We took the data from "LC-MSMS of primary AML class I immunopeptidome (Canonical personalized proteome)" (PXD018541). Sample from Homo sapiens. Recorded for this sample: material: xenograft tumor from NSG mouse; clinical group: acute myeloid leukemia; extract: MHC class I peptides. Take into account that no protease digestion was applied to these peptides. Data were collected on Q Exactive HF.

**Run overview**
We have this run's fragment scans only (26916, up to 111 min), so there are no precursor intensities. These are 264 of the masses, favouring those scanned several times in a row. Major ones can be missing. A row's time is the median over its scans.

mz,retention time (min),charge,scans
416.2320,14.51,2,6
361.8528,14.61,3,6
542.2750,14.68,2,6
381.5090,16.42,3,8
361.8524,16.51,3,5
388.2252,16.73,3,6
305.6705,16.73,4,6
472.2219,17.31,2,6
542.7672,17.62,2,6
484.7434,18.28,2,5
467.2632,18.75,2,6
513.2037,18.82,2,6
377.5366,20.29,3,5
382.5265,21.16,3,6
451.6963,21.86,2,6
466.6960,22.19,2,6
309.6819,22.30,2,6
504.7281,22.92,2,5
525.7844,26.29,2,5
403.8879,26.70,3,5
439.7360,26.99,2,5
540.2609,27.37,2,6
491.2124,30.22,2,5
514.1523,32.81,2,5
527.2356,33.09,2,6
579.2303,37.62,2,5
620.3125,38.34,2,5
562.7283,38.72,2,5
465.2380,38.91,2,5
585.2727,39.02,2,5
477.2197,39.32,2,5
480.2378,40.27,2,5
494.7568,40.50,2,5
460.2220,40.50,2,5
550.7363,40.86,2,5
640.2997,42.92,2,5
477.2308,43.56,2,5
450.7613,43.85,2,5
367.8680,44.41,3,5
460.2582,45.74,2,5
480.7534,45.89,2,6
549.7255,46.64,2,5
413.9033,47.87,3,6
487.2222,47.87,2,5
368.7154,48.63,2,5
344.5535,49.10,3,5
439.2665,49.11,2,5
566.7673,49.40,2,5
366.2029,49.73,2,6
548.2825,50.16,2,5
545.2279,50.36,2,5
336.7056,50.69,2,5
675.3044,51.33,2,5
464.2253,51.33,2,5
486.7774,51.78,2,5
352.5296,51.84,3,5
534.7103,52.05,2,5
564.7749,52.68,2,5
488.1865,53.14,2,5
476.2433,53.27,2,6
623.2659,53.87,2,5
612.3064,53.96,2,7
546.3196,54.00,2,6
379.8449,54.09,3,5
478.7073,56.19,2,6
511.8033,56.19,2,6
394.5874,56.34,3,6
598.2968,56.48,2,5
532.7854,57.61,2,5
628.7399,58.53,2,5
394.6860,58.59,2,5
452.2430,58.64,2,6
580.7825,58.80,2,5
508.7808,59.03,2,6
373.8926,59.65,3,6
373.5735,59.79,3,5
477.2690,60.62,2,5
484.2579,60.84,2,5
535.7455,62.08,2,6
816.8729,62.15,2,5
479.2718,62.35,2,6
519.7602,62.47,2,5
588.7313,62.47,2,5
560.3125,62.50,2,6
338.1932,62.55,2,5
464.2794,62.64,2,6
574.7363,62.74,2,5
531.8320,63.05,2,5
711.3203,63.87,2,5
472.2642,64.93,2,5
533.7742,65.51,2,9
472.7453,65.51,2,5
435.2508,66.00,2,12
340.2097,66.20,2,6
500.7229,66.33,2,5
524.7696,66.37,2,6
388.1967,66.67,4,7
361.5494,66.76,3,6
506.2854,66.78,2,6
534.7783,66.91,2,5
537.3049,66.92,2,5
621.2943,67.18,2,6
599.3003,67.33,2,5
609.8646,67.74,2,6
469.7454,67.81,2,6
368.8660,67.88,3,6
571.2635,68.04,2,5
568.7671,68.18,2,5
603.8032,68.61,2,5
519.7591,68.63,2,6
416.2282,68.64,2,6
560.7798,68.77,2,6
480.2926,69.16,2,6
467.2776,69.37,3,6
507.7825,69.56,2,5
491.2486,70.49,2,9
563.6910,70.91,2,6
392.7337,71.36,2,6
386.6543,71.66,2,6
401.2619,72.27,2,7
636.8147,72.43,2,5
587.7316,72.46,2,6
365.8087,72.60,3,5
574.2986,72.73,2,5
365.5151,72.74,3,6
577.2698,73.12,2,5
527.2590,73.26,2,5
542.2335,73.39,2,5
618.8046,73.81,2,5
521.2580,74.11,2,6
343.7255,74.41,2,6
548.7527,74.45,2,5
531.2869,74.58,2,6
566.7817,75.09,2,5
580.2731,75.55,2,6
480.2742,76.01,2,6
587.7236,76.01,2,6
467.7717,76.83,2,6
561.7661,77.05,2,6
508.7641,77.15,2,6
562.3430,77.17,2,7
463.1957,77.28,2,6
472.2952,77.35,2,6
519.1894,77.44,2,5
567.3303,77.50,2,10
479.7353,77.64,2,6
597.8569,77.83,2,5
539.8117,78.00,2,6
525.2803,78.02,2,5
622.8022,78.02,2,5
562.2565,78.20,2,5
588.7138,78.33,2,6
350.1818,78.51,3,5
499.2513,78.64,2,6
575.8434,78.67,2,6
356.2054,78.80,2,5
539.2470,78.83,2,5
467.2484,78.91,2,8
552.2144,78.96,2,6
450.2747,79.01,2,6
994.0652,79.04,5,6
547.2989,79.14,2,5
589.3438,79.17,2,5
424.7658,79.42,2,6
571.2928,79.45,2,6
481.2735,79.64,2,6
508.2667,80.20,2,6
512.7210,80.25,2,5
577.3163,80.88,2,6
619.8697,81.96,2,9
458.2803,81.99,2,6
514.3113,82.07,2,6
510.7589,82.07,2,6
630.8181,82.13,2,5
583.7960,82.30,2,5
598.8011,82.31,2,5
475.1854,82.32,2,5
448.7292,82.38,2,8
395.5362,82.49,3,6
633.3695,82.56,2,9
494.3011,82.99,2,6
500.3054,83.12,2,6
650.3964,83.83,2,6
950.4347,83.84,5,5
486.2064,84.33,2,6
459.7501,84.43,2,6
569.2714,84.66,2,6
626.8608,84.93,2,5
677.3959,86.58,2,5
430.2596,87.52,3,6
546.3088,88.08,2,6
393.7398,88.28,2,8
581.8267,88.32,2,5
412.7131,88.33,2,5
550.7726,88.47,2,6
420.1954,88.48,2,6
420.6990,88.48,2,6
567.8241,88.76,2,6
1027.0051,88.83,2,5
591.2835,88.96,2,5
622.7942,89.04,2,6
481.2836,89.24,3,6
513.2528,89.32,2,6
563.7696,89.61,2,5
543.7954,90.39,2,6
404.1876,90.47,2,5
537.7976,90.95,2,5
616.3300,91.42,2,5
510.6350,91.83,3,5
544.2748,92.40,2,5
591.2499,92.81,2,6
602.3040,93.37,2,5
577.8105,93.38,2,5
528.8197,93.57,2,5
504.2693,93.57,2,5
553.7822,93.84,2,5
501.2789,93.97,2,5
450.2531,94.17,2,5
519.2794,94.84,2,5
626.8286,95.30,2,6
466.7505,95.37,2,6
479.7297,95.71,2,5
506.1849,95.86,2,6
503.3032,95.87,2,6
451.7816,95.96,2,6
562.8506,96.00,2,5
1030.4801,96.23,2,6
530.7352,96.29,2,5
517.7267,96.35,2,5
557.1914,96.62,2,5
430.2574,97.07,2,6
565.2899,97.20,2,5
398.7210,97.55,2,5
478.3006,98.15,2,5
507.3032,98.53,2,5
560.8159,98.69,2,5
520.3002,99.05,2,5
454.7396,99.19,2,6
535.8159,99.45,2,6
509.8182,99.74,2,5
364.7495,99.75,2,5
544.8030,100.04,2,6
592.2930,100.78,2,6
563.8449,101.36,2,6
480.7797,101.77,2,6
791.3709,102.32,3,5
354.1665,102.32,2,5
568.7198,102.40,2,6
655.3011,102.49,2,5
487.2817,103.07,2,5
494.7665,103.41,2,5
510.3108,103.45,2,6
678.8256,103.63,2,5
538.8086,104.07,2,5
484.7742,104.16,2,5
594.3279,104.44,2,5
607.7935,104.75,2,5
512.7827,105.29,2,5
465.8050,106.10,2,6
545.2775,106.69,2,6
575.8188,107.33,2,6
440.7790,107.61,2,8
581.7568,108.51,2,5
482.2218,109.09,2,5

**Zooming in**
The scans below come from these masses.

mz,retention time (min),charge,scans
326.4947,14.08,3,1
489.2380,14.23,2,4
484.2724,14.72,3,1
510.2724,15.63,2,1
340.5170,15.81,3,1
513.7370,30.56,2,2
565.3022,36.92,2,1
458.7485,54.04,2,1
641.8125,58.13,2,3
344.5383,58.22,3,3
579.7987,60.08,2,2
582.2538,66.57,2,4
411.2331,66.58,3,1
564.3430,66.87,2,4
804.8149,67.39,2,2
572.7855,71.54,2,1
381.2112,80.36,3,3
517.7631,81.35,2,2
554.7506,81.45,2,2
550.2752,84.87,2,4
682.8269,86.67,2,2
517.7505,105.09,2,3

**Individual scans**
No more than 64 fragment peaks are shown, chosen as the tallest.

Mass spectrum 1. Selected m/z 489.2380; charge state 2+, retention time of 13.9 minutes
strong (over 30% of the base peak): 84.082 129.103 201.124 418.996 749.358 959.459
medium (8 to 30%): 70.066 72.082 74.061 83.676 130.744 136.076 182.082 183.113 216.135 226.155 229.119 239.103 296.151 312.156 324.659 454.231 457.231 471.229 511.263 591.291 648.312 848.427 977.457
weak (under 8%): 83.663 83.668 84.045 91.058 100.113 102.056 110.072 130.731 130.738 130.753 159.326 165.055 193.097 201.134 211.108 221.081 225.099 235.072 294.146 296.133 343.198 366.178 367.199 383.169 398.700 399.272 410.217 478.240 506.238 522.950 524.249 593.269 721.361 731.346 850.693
Fragment annotation: 72.082 immonium V | 74.061 immonium T | 84.045 immonium E-H2O | 84.082 immonium K-NH3 | 102.056 a1 | 110.072 immonium H | 136.076 immonium Y | 182.082 y1 | 201.124 a2 | 211.108 b2-H2O | 216.135 int(SK) | 225.099 int(HS) | 229.119 b2 | 239.103 y2 | 296.151 y5++ | 312.156 b3-H2O | 324.659 y6++ | 366.178 y7-H2O++ | 367.199 y3 | 383.169 int(TGHS) | 398.700 b8++ | 410.217 int(GHSK) | 454.231 y4 | 506.238 b5-H2O | 524.249 b5 | 591.291 y5 | 593.269 b6-H2O | 648.312 y6 | 721.361 b7-H2O | 731.346 y7-H2O | 749.358 y7 | 848.427 y8
Sequence: EVTGHSKGY, very strong, 99%

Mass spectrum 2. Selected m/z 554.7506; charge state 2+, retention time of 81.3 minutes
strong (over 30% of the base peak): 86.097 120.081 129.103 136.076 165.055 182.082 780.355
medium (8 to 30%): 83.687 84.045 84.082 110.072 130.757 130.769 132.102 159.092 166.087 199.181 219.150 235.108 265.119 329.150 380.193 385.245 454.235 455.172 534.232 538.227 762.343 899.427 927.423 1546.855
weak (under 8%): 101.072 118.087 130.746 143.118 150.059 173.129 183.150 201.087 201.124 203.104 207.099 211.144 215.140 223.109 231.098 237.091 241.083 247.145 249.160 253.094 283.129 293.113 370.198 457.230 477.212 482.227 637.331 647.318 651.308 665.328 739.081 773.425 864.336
Fragment annotation: 84.045 immonium E-H2O | 86.097 immonium L/I | 110.072 immonium H | 120.081 immonium F | 136.076 immonium Y | 182.082 y1 | 215.140 a2 | 253.094 int(HD) | 329.150 y2 | 380.193 b3 | 477.212 b4-H2O | 534.232 b5-H2O | 637.331 a6 | 647.318 b6-H2O | 665.328 b6 | 762.343 b7-H2O | 780.355 b7 | 899.427 a8 | 927.423 b8
Sequence: EIHDGLDFY, very strong, 99%

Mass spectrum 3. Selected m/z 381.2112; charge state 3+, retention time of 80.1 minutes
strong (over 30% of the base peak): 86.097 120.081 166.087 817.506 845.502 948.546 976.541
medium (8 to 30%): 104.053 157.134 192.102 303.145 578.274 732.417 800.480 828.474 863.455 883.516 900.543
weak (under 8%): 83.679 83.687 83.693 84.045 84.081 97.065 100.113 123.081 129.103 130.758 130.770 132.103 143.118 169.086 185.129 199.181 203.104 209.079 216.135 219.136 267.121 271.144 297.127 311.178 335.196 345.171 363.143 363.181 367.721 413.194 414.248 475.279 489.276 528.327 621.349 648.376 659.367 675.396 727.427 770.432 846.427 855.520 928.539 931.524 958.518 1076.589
Fragment annotation: 84.081 immonium K-NH3 | 86.097 immonium L/I | 104.053 immonium M | 120.081 immonium F | 166.087 y1 | 297.127 y2 | 414.248 b7-H2O++ | 528.327 b4 | 675.396 b5 | 732.417 b6 | 817.506 a7 | 828.474 b7-NH3 | 845.502 b7 | 948.546 a8 | 976.541 b8
Sequence: KRKDFGIMF, very strong, 99%

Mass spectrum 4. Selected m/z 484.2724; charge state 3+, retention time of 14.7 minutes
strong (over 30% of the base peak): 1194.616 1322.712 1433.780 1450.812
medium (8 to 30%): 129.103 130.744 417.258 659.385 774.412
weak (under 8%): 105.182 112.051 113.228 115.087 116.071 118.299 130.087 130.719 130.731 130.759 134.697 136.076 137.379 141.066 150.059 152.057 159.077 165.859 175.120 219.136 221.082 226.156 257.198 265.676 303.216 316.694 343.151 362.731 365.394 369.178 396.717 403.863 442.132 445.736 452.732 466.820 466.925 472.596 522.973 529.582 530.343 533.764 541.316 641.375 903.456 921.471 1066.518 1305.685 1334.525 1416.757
Fragment annotation: 129.103 b2++ | 136.076 immonium Y | 175.120 y1 | 257.198 b2 | 265.676 y4++ | 303.216 y2 | 396.717 b6++ | 417.258 y3 | 530.343 y4 | 533.764 y8++ | 641.375 y5-H2O | 659.385 y5 | 774.412 y6 | 903.456 y7 | 921.471 b7 | 1066.518 y8 | 1194.616 y9 | 1305.685 y10-NH3 | 1322.712 y10 | 1450.812 parent
Sequence: KKKYEDEINKR, very strong, 99%

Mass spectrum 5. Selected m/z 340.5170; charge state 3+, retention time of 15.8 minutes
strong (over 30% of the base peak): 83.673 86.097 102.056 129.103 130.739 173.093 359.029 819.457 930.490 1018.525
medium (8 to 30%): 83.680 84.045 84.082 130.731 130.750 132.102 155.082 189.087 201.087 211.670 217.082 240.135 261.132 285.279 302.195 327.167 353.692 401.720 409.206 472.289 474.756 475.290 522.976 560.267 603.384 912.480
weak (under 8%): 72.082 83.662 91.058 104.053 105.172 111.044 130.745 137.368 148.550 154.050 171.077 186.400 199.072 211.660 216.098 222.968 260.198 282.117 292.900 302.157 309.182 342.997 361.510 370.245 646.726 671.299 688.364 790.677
Fragment annotation: 84.045 immonium E-H2O | 84.082 immonium K-NH3 | 86.097 immonium L/I | 102.056 immonium E | 132.102 y1 | 173.093 a2 | 201.087 b2 | 260.198 y2 | 302.195 y5++ | 370.245 y3-H2O | 401.720 y7-NH3++ | 472.289 int(KSQK) | 474.756 y8++ | 475.290 y4 | 603.384 y5 | 819.457 y7 | 930.490 y8-H2O
Sequence: AESEKSQKL, very strong, 99%

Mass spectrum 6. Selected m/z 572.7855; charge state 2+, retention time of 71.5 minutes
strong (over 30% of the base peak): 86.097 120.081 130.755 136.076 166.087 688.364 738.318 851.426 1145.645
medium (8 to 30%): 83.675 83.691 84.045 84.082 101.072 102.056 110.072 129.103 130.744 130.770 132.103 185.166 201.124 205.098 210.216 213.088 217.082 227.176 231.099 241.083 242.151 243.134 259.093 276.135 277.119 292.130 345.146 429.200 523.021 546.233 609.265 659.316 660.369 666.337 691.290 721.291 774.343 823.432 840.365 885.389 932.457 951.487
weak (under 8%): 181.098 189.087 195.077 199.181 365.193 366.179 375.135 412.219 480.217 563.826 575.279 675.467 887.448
Fragment annotation: 84.045 immonium E-H2O | 86.097 immonium L/I | 101.072 immonium Q | 102.056 immonium E | 120.081 immonium F | 136.076 immonium Y | 166.087 y1 | 189.087 a2 | 217.082 b2 | 276.135 y2-H2O | 277.119 y2-NH3 | 575.279 b5 | 660.369 a6 | 688.364 b6 | 823.432 a7 | 851.426 b7
Sequence: SETRTIYQF, very strong, 99%

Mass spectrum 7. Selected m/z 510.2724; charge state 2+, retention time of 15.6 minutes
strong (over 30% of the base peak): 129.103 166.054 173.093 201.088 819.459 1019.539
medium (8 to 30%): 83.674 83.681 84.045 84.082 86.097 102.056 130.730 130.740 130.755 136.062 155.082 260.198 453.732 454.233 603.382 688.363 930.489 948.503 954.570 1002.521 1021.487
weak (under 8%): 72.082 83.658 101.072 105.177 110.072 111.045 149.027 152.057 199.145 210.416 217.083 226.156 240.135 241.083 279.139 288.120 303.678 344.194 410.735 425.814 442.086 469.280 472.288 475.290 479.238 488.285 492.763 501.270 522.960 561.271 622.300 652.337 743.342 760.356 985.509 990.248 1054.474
The same neutral mass as scan 5, in a different charge state and at about the same time. Recurring here: scan 5's b2, y2, y4, y5 and y7.
Fragment annotation: 84.045 immonium E-H2O | 84.082 immonium K-NH3 | 86.097 immonium L/I | 101.072 immonium Q | 102.056 immonium E | 173.093 a2 | 201.088 b2 | 260.198 y2 | 288.120 b3 | 344.194 int(KSQ) | 472.288 int(KSQK) | 475.290 y4 | 501.270 parent-H2O++ | 603.382 y5 | 760.356 b7 | 819.459 y7 | 930.489 y8-H2O | 948.503 y8 | 1019.539 parent
Sequence: AESEKSQKL, very strong, 99%

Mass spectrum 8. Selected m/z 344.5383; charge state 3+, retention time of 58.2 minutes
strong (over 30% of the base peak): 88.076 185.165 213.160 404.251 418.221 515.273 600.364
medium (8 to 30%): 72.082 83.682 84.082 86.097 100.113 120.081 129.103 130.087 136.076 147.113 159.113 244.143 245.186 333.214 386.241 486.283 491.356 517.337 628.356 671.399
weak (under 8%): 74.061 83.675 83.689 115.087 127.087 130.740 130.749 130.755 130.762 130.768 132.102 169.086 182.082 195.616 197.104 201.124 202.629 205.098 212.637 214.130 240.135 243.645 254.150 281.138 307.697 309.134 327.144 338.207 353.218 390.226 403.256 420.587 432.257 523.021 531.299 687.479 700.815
Fragment annotation: 72.082 immonium V | 74.061 y1++ | 84.082 immonium K-NH3 | 86.097 immonium L/I | 120.081 immonium F | 129.103 y1-H2O | 130.087 y1-NH3 | 147.113 y1 | 197.104 b2-NH3 | 202.629 y4++ | 205.098 int(FG) | 214.130 b2 | 307.697 y6++ | 333.214 y3 | 386.241 y4-H2O | 390.226 a4 | 404.251 y4 | 418.221 b4 | 515.273 b5 | 517.337 y5 | 600.364 a6 | 628.356 b6
Sequence: GRFGPLASVK, very strong, 99%

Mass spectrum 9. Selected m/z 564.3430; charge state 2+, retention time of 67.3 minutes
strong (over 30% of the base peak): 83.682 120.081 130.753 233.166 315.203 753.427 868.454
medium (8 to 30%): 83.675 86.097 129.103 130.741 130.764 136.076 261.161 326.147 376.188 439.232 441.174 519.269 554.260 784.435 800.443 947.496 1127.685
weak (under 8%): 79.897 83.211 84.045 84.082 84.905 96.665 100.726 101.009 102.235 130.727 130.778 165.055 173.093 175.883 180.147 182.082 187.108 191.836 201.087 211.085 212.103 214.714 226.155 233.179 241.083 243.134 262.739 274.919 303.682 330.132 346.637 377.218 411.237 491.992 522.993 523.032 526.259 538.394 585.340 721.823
Fragment annotation: nothing assigned
Sequence: no confident match

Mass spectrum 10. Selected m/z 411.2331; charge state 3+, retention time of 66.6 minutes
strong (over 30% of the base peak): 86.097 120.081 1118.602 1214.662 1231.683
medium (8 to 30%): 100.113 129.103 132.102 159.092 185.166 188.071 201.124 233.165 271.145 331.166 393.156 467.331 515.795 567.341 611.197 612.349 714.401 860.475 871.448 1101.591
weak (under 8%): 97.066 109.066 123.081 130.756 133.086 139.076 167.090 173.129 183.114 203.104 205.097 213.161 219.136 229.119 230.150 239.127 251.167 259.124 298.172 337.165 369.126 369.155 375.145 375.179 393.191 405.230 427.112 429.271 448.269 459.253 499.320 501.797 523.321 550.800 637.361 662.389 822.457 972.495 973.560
Fragment annotation: 86.097 immonium L/I | 120.081 immonium F | 132.102 y1 | 298.172 b4++ | 405.230 parent-H2O+++ | 448.269 b3 | 550.800 b8++ | 637.361 y5 | 871.448 b6 | 972.495 b7 | 1231.683 parent
Sequence: YRKFFETKL, strong, 95%

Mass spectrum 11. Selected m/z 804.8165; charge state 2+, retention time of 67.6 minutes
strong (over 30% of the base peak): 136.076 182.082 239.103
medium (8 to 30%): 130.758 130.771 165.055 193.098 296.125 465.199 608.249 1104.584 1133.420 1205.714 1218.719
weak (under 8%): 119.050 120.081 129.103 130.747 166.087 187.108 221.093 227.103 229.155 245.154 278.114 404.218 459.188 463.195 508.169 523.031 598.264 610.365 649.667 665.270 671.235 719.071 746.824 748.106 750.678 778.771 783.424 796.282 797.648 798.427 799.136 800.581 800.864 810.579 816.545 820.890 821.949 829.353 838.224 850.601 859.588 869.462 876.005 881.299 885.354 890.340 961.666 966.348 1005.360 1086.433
Fragment annotation: nothing assigned
Sequence: no peptide assigned

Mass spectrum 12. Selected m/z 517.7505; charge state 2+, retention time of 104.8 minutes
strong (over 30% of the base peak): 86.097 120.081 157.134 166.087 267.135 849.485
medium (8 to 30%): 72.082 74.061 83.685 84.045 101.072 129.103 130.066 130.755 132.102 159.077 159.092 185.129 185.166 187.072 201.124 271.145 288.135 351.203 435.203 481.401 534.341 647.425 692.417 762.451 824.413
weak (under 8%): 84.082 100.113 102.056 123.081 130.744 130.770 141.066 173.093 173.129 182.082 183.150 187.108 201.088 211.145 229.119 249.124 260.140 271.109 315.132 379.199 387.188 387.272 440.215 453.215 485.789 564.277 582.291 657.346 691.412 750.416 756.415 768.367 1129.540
Fragment annotation: 74.061 immonium T | 84.045 immonium E-H2O | 86.097 immonium L/I | 101.072 immonium Q | 102.056 immonium E | 120.081 immonium F | 159.077 a2 | 159.092 immonium W | 166.087 y1 | 187.072 b2 | 249.124 y2-H2O | 267.135 y2 | 315.132 b3 | 435.203 y3-H2O | 453.215 y3 | 564.277 b6-H2O | 582.291 b6 | 768.367 b7
Sequence: GEQGPIWTF, very strong, 99%

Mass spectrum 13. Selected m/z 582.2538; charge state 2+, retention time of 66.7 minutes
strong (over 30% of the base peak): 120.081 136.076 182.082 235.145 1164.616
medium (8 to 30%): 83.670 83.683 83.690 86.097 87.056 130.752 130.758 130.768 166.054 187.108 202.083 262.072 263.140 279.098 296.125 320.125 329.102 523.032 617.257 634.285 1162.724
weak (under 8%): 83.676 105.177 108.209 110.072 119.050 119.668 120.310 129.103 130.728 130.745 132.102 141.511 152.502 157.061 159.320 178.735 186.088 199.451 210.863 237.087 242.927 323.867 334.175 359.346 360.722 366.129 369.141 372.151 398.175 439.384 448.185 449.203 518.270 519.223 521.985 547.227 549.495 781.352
Fragment annotation: 87.056 immonium N | 120.081 immonium F | 136.076 immonium Y | 182.082 y1 | 186.088 int(AN) | 202.083 int(SN) | 235.145 a2 | 263.140 b2 | 279.098 y2-NH3 | 296.125 y2 | 334.175 b3 | 366.129 y3-NH3 | 372.151 int(ADAN) | 448.185 int(DANF) | 449.203 b4 | 617.257 b6-NH3 | 634.285 b6 | 781.352 b7
Sequence: YVADANFSNY, very strong, 99%

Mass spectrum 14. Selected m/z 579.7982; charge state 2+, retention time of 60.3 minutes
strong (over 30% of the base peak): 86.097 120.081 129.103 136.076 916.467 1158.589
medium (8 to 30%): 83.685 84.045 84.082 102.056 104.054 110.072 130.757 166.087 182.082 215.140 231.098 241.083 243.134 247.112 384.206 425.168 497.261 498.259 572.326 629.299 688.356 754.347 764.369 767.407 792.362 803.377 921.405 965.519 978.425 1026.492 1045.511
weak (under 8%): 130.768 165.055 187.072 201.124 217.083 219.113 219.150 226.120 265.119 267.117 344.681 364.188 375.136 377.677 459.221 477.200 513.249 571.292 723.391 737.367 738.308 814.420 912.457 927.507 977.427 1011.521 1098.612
Fragment annotation: 84.045 immonium E-H2O | 86.097 immonium L/I | 102.056 immonium E | 110.072 immonium H | 120.081 immonium F | 166.087 y1 | 215.140 a2 | 243.134 b2 | 344.681 y5++ | 497.261 b8++ | 571.292 parent-NH3++ | 688.356 y5 | 803.377 y6 | 916.467 y7 | 1045.511 y8 | 1158.589 parent
Sequence: LELDQRTHF, very strong, 99%
Apparently also in the isolation window: GRFHMYEGY, charge 2, m/z 580.25; its peaks: 182.082 y1 | 498.259 b4 | 629.299 b5 | 792.362 b6 | 921.405 b7 | 978.425 b8

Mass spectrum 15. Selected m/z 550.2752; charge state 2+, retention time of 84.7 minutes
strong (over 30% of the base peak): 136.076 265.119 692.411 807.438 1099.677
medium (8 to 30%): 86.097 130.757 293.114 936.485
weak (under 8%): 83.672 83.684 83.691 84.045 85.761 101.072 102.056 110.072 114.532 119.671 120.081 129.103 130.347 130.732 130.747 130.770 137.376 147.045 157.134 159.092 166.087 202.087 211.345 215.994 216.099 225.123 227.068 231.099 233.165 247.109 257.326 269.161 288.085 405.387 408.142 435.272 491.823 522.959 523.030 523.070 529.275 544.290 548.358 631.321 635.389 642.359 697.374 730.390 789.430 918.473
Fragment annotation: 84.045 immonium E-H2O | 86.097 immonium L/I | 102.056 immonium E | 120.081 immonium F | 136.076 immonium Y | 166.087 y1 | 265.119 a2 | 293.114 b2 | 408.142 b3 | 435.272 y3 | 548.358 y4 | 635.389 y5 | 692.411 y6 | 789.430 y7-H2O | 807.438 y7 | 918.473 y8-H2O | 936.485 y8
Sequence: YEDGSIRIF, very strong, 99%

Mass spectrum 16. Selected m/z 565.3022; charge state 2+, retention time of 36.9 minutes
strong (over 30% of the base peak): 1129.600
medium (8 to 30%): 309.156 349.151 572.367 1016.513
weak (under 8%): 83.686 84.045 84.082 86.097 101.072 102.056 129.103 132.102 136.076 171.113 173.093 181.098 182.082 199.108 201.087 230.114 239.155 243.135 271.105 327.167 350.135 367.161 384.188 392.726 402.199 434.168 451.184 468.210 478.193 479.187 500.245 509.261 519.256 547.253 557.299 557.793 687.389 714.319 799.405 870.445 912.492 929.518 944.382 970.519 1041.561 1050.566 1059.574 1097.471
Fragment annotation: 84.045 immonium E-H2O | 86.097 immonium L/I | 101.072 immonium Q | 102.056 immonium E | 132.102 y1 | 173.093 a2 | 201.087 b2 | 243.135 y2-NH3 | 572.367 y4 | 687.389 y5 | 799.405 y6-NH3 | 870.445 b7 | 912.492 y7-NH3 | 929.518 y7 | 1129.600 parent
Sequence: AELEDRRQL, strong, 90%

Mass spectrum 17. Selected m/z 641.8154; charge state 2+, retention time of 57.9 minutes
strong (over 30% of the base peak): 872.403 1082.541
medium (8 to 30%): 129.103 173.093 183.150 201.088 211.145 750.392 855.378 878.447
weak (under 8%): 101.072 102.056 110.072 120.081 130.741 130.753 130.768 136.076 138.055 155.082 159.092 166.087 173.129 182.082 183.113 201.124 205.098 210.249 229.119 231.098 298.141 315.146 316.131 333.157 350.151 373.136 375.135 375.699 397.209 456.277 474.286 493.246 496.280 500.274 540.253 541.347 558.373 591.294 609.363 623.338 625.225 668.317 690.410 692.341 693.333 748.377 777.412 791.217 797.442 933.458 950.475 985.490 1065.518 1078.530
Fragment annotation: 101.072 immonium Q | 102.056 immonium E | 159.092 immonium W | 173.093 a2 | 183.150 int(PL-CO) | 201.088 b2 | 205.098 y1 | 211.145 int(PL) | 298.141 b3 | 315.146 y2-H2O | 316.131 y2-NH3 | 333.157 y2 | 493.246 y8++ | 540.253 int(PRNGD) | 668.317 int(PRNGDQ) | 855.378 y7-NH3 | 872.403 y7 | 950.475 b9 | 985.490 y8 | 1065.518 y9-NH3 | 1078.530 b10 | 1082.541 y9
Sequence: AEPLPRNGDQW, very strong, 99%

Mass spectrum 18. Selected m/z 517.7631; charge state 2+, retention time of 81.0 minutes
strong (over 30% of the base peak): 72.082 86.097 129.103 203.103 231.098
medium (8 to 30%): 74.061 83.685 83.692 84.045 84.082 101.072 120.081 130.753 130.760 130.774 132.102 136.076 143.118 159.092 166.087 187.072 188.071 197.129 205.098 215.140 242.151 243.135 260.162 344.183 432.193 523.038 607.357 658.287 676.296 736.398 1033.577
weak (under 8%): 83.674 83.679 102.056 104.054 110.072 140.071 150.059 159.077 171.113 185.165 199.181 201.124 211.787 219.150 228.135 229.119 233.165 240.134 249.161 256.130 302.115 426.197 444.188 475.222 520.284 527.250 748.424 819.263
Fragment annotation: 72.082 immonium V | 74.061 a1 | 84.045 immonium E-H2O | 86.097 immonium L/I | 101.072 immonium Q | 102.056 immonium E | 104.054 immonium M | 132.102 y1 | 203.103 a2 | 228.135 int(VQ) | 231.098 b2 | 242.151 y2-H2O | 243.135 y2-NH3 | 260.162 y2 | 344.183 b3 | 432.193 int(MSNV) | 475.222 b4 | 658.287 b6-H2O | 676.296 b6
Sequence: TEIMSNVQL, very strong, 99%

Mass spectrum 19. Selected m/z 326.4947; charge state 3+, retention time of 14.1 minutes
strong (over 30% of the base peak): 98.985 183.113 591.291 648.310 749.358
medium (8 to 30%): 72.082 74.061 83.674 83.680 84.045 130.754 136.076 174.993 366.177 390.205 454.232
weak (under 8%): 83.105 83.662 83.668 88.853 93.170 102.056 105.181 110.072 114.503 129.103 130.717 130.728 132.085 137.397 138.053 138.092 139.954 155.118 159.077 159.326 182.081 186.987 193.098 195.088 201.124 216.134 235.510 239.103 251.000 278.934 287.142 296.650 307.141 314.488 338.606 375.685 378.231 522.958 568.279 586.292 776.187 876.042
Same neutral mass as scan 1, in a different charge state and at about the same time. Shared peaks include scan 1's y1, y2, y4, y5, y6 and y7.
Fragment annotation: 72.082 immonium V | 74.061 immonium T | 84.045 immonium E-H2O | 102.056 a1 | 110.072 immonium H | 136.076 immonium Y | 159.077 int(TG) | 182.081 y1 | 195.088 int(GH) | 201.124 a2 | 216.134 int(SK) | 239.103 y2 | 287.142 y5-H2O++ | 366.177 y7-H2O++ | 454.232 y4 | 591.291 y5 | 648.310 y6 | 749.358 y7
Sequence: EVTGHSKGY, very strong, 99%

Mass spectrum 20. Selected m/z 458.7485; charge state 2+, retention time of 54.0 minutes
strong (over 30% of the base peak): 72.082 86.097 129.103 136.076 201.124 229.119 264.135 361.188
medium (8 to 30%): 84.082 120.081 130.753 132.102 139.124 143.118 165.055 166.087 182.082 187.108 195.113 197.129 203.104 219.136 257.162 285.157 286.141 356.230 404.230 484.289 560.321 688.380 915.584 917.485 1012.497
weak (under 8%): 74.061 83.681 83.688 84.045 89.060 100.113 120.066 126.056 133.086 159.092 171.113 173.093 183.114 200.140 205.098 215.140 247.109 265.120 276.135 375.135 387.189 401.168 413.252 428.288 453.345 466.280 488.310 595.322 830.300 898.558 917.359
Fragment annotation: 72.082 immonium V | 84.045 immonium E-H2O | 84.082 immonium K-NH3 | 159.092 immonium W | 201.124 a2 | 205.098 y1 | 229.119 b2 | 276.135 y2 | 285.157 int(GAGV) | 286.141 b3 | 356.230 int(AGVK) | 404.230 y3 | 560.321 y5 | 688.380 y7
Sequence: VEGAGVKAW, very strong, 99%

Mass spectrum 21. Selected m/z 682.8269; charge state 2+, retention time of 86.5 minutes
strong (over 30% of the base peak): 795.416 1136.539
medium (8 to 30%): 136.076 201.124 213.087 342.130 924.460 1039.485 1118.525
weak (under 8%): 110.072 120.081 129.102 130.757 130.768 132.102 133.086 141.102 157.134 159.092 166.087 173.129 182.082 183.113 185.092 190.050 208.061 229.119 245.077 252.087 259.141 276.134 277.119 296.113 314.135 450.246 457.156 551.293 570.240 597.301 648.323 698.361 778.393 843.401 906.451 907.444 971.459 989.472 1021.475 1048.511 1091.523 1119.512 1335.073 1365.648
Fragment annotation: 120.081 immonium F | 166.087 y1 | 185.092 int(PD-CO) | 201.124 a2 | 213.087 int(PD) | 229.119 b2 | 245.077 int(DE) | 276.134 y2-H2O | 277.119 y2-NH3 | 342.130 int(PDE) | 450.246 y3 | 551.293 y4 | 570.240 b5 | 698.361 y5 | 778.393 y6-NH3 | 795.416 y6 | 906.451 y7-H2O | 924.460 y7 | 1021.475 y8-H2O | 1039.485 y8 | 1118.525 y9-H2O | 1119.512 y9-NH3 | 1136.539 y9
Sequence: DLPDEPFTRQF, very strong, 99%

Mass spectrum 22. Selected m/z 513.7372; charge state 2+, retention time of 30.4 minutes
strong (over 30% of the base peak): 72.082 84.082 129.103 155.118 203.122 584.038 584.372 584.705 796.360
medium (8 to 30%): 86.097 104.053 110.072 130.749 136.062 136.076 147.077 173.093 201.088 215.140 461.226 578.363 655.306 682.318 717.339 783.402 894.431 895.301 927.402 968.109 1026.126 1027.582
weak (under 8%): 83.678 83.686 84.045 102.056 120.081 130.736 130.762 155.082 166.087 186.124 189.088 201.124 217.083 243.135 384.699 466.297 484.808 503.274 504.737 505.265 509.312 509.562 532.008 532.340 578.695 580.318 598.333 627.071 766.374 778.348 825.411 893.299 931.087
Fragment annotation: 72.082 immonium V | 84.045 immonium E-H2O | 102.056 immonium E | 104.053 immonium M | 136.076 immonium Y | 147.077 y2 | 203.122 a2 | 504.737 parent-H2O++ | 682.318 y6 | 717.339 b6 | 778.348 y7-H2O | 796.360 y7 | 927.402 y8
Sequence: VMNSREYGA, very strong, 99%

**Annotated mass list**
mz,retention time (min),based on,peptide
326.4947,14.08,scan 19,EVTGHSKGY
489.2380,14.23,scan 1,EVTGHSKGY
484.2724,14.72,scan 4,KKKYEDEINKR
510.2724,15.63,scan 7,AESEKSQKL
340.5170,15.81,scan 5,AESEKSQKL
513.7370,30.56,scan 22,VMNSREYGA
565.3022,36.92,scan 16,AELEDRRQL
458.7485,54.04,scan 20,VEGAGVKAW
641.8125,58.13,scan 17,AEPLPRNGDQW
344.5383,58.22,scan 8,GRFGPLASVK
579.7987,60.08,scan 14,LELDQRTHF
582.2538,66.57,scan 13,YVADANFSNY
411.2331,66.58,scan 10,YRKFFETKL
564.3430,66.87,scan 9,no label
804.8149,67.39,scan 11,no label
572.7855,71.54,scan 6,SETRTIYQF
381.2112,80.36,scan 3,KRKDFGIMF
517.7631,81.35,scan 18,TEIMSNVQL
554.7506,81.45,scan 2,EIHDGLDFY
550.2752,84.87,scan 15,YEDGSIRIF
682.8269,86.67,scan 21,DLPDEPFTRQF
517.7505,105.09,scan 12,GEQGPIWTF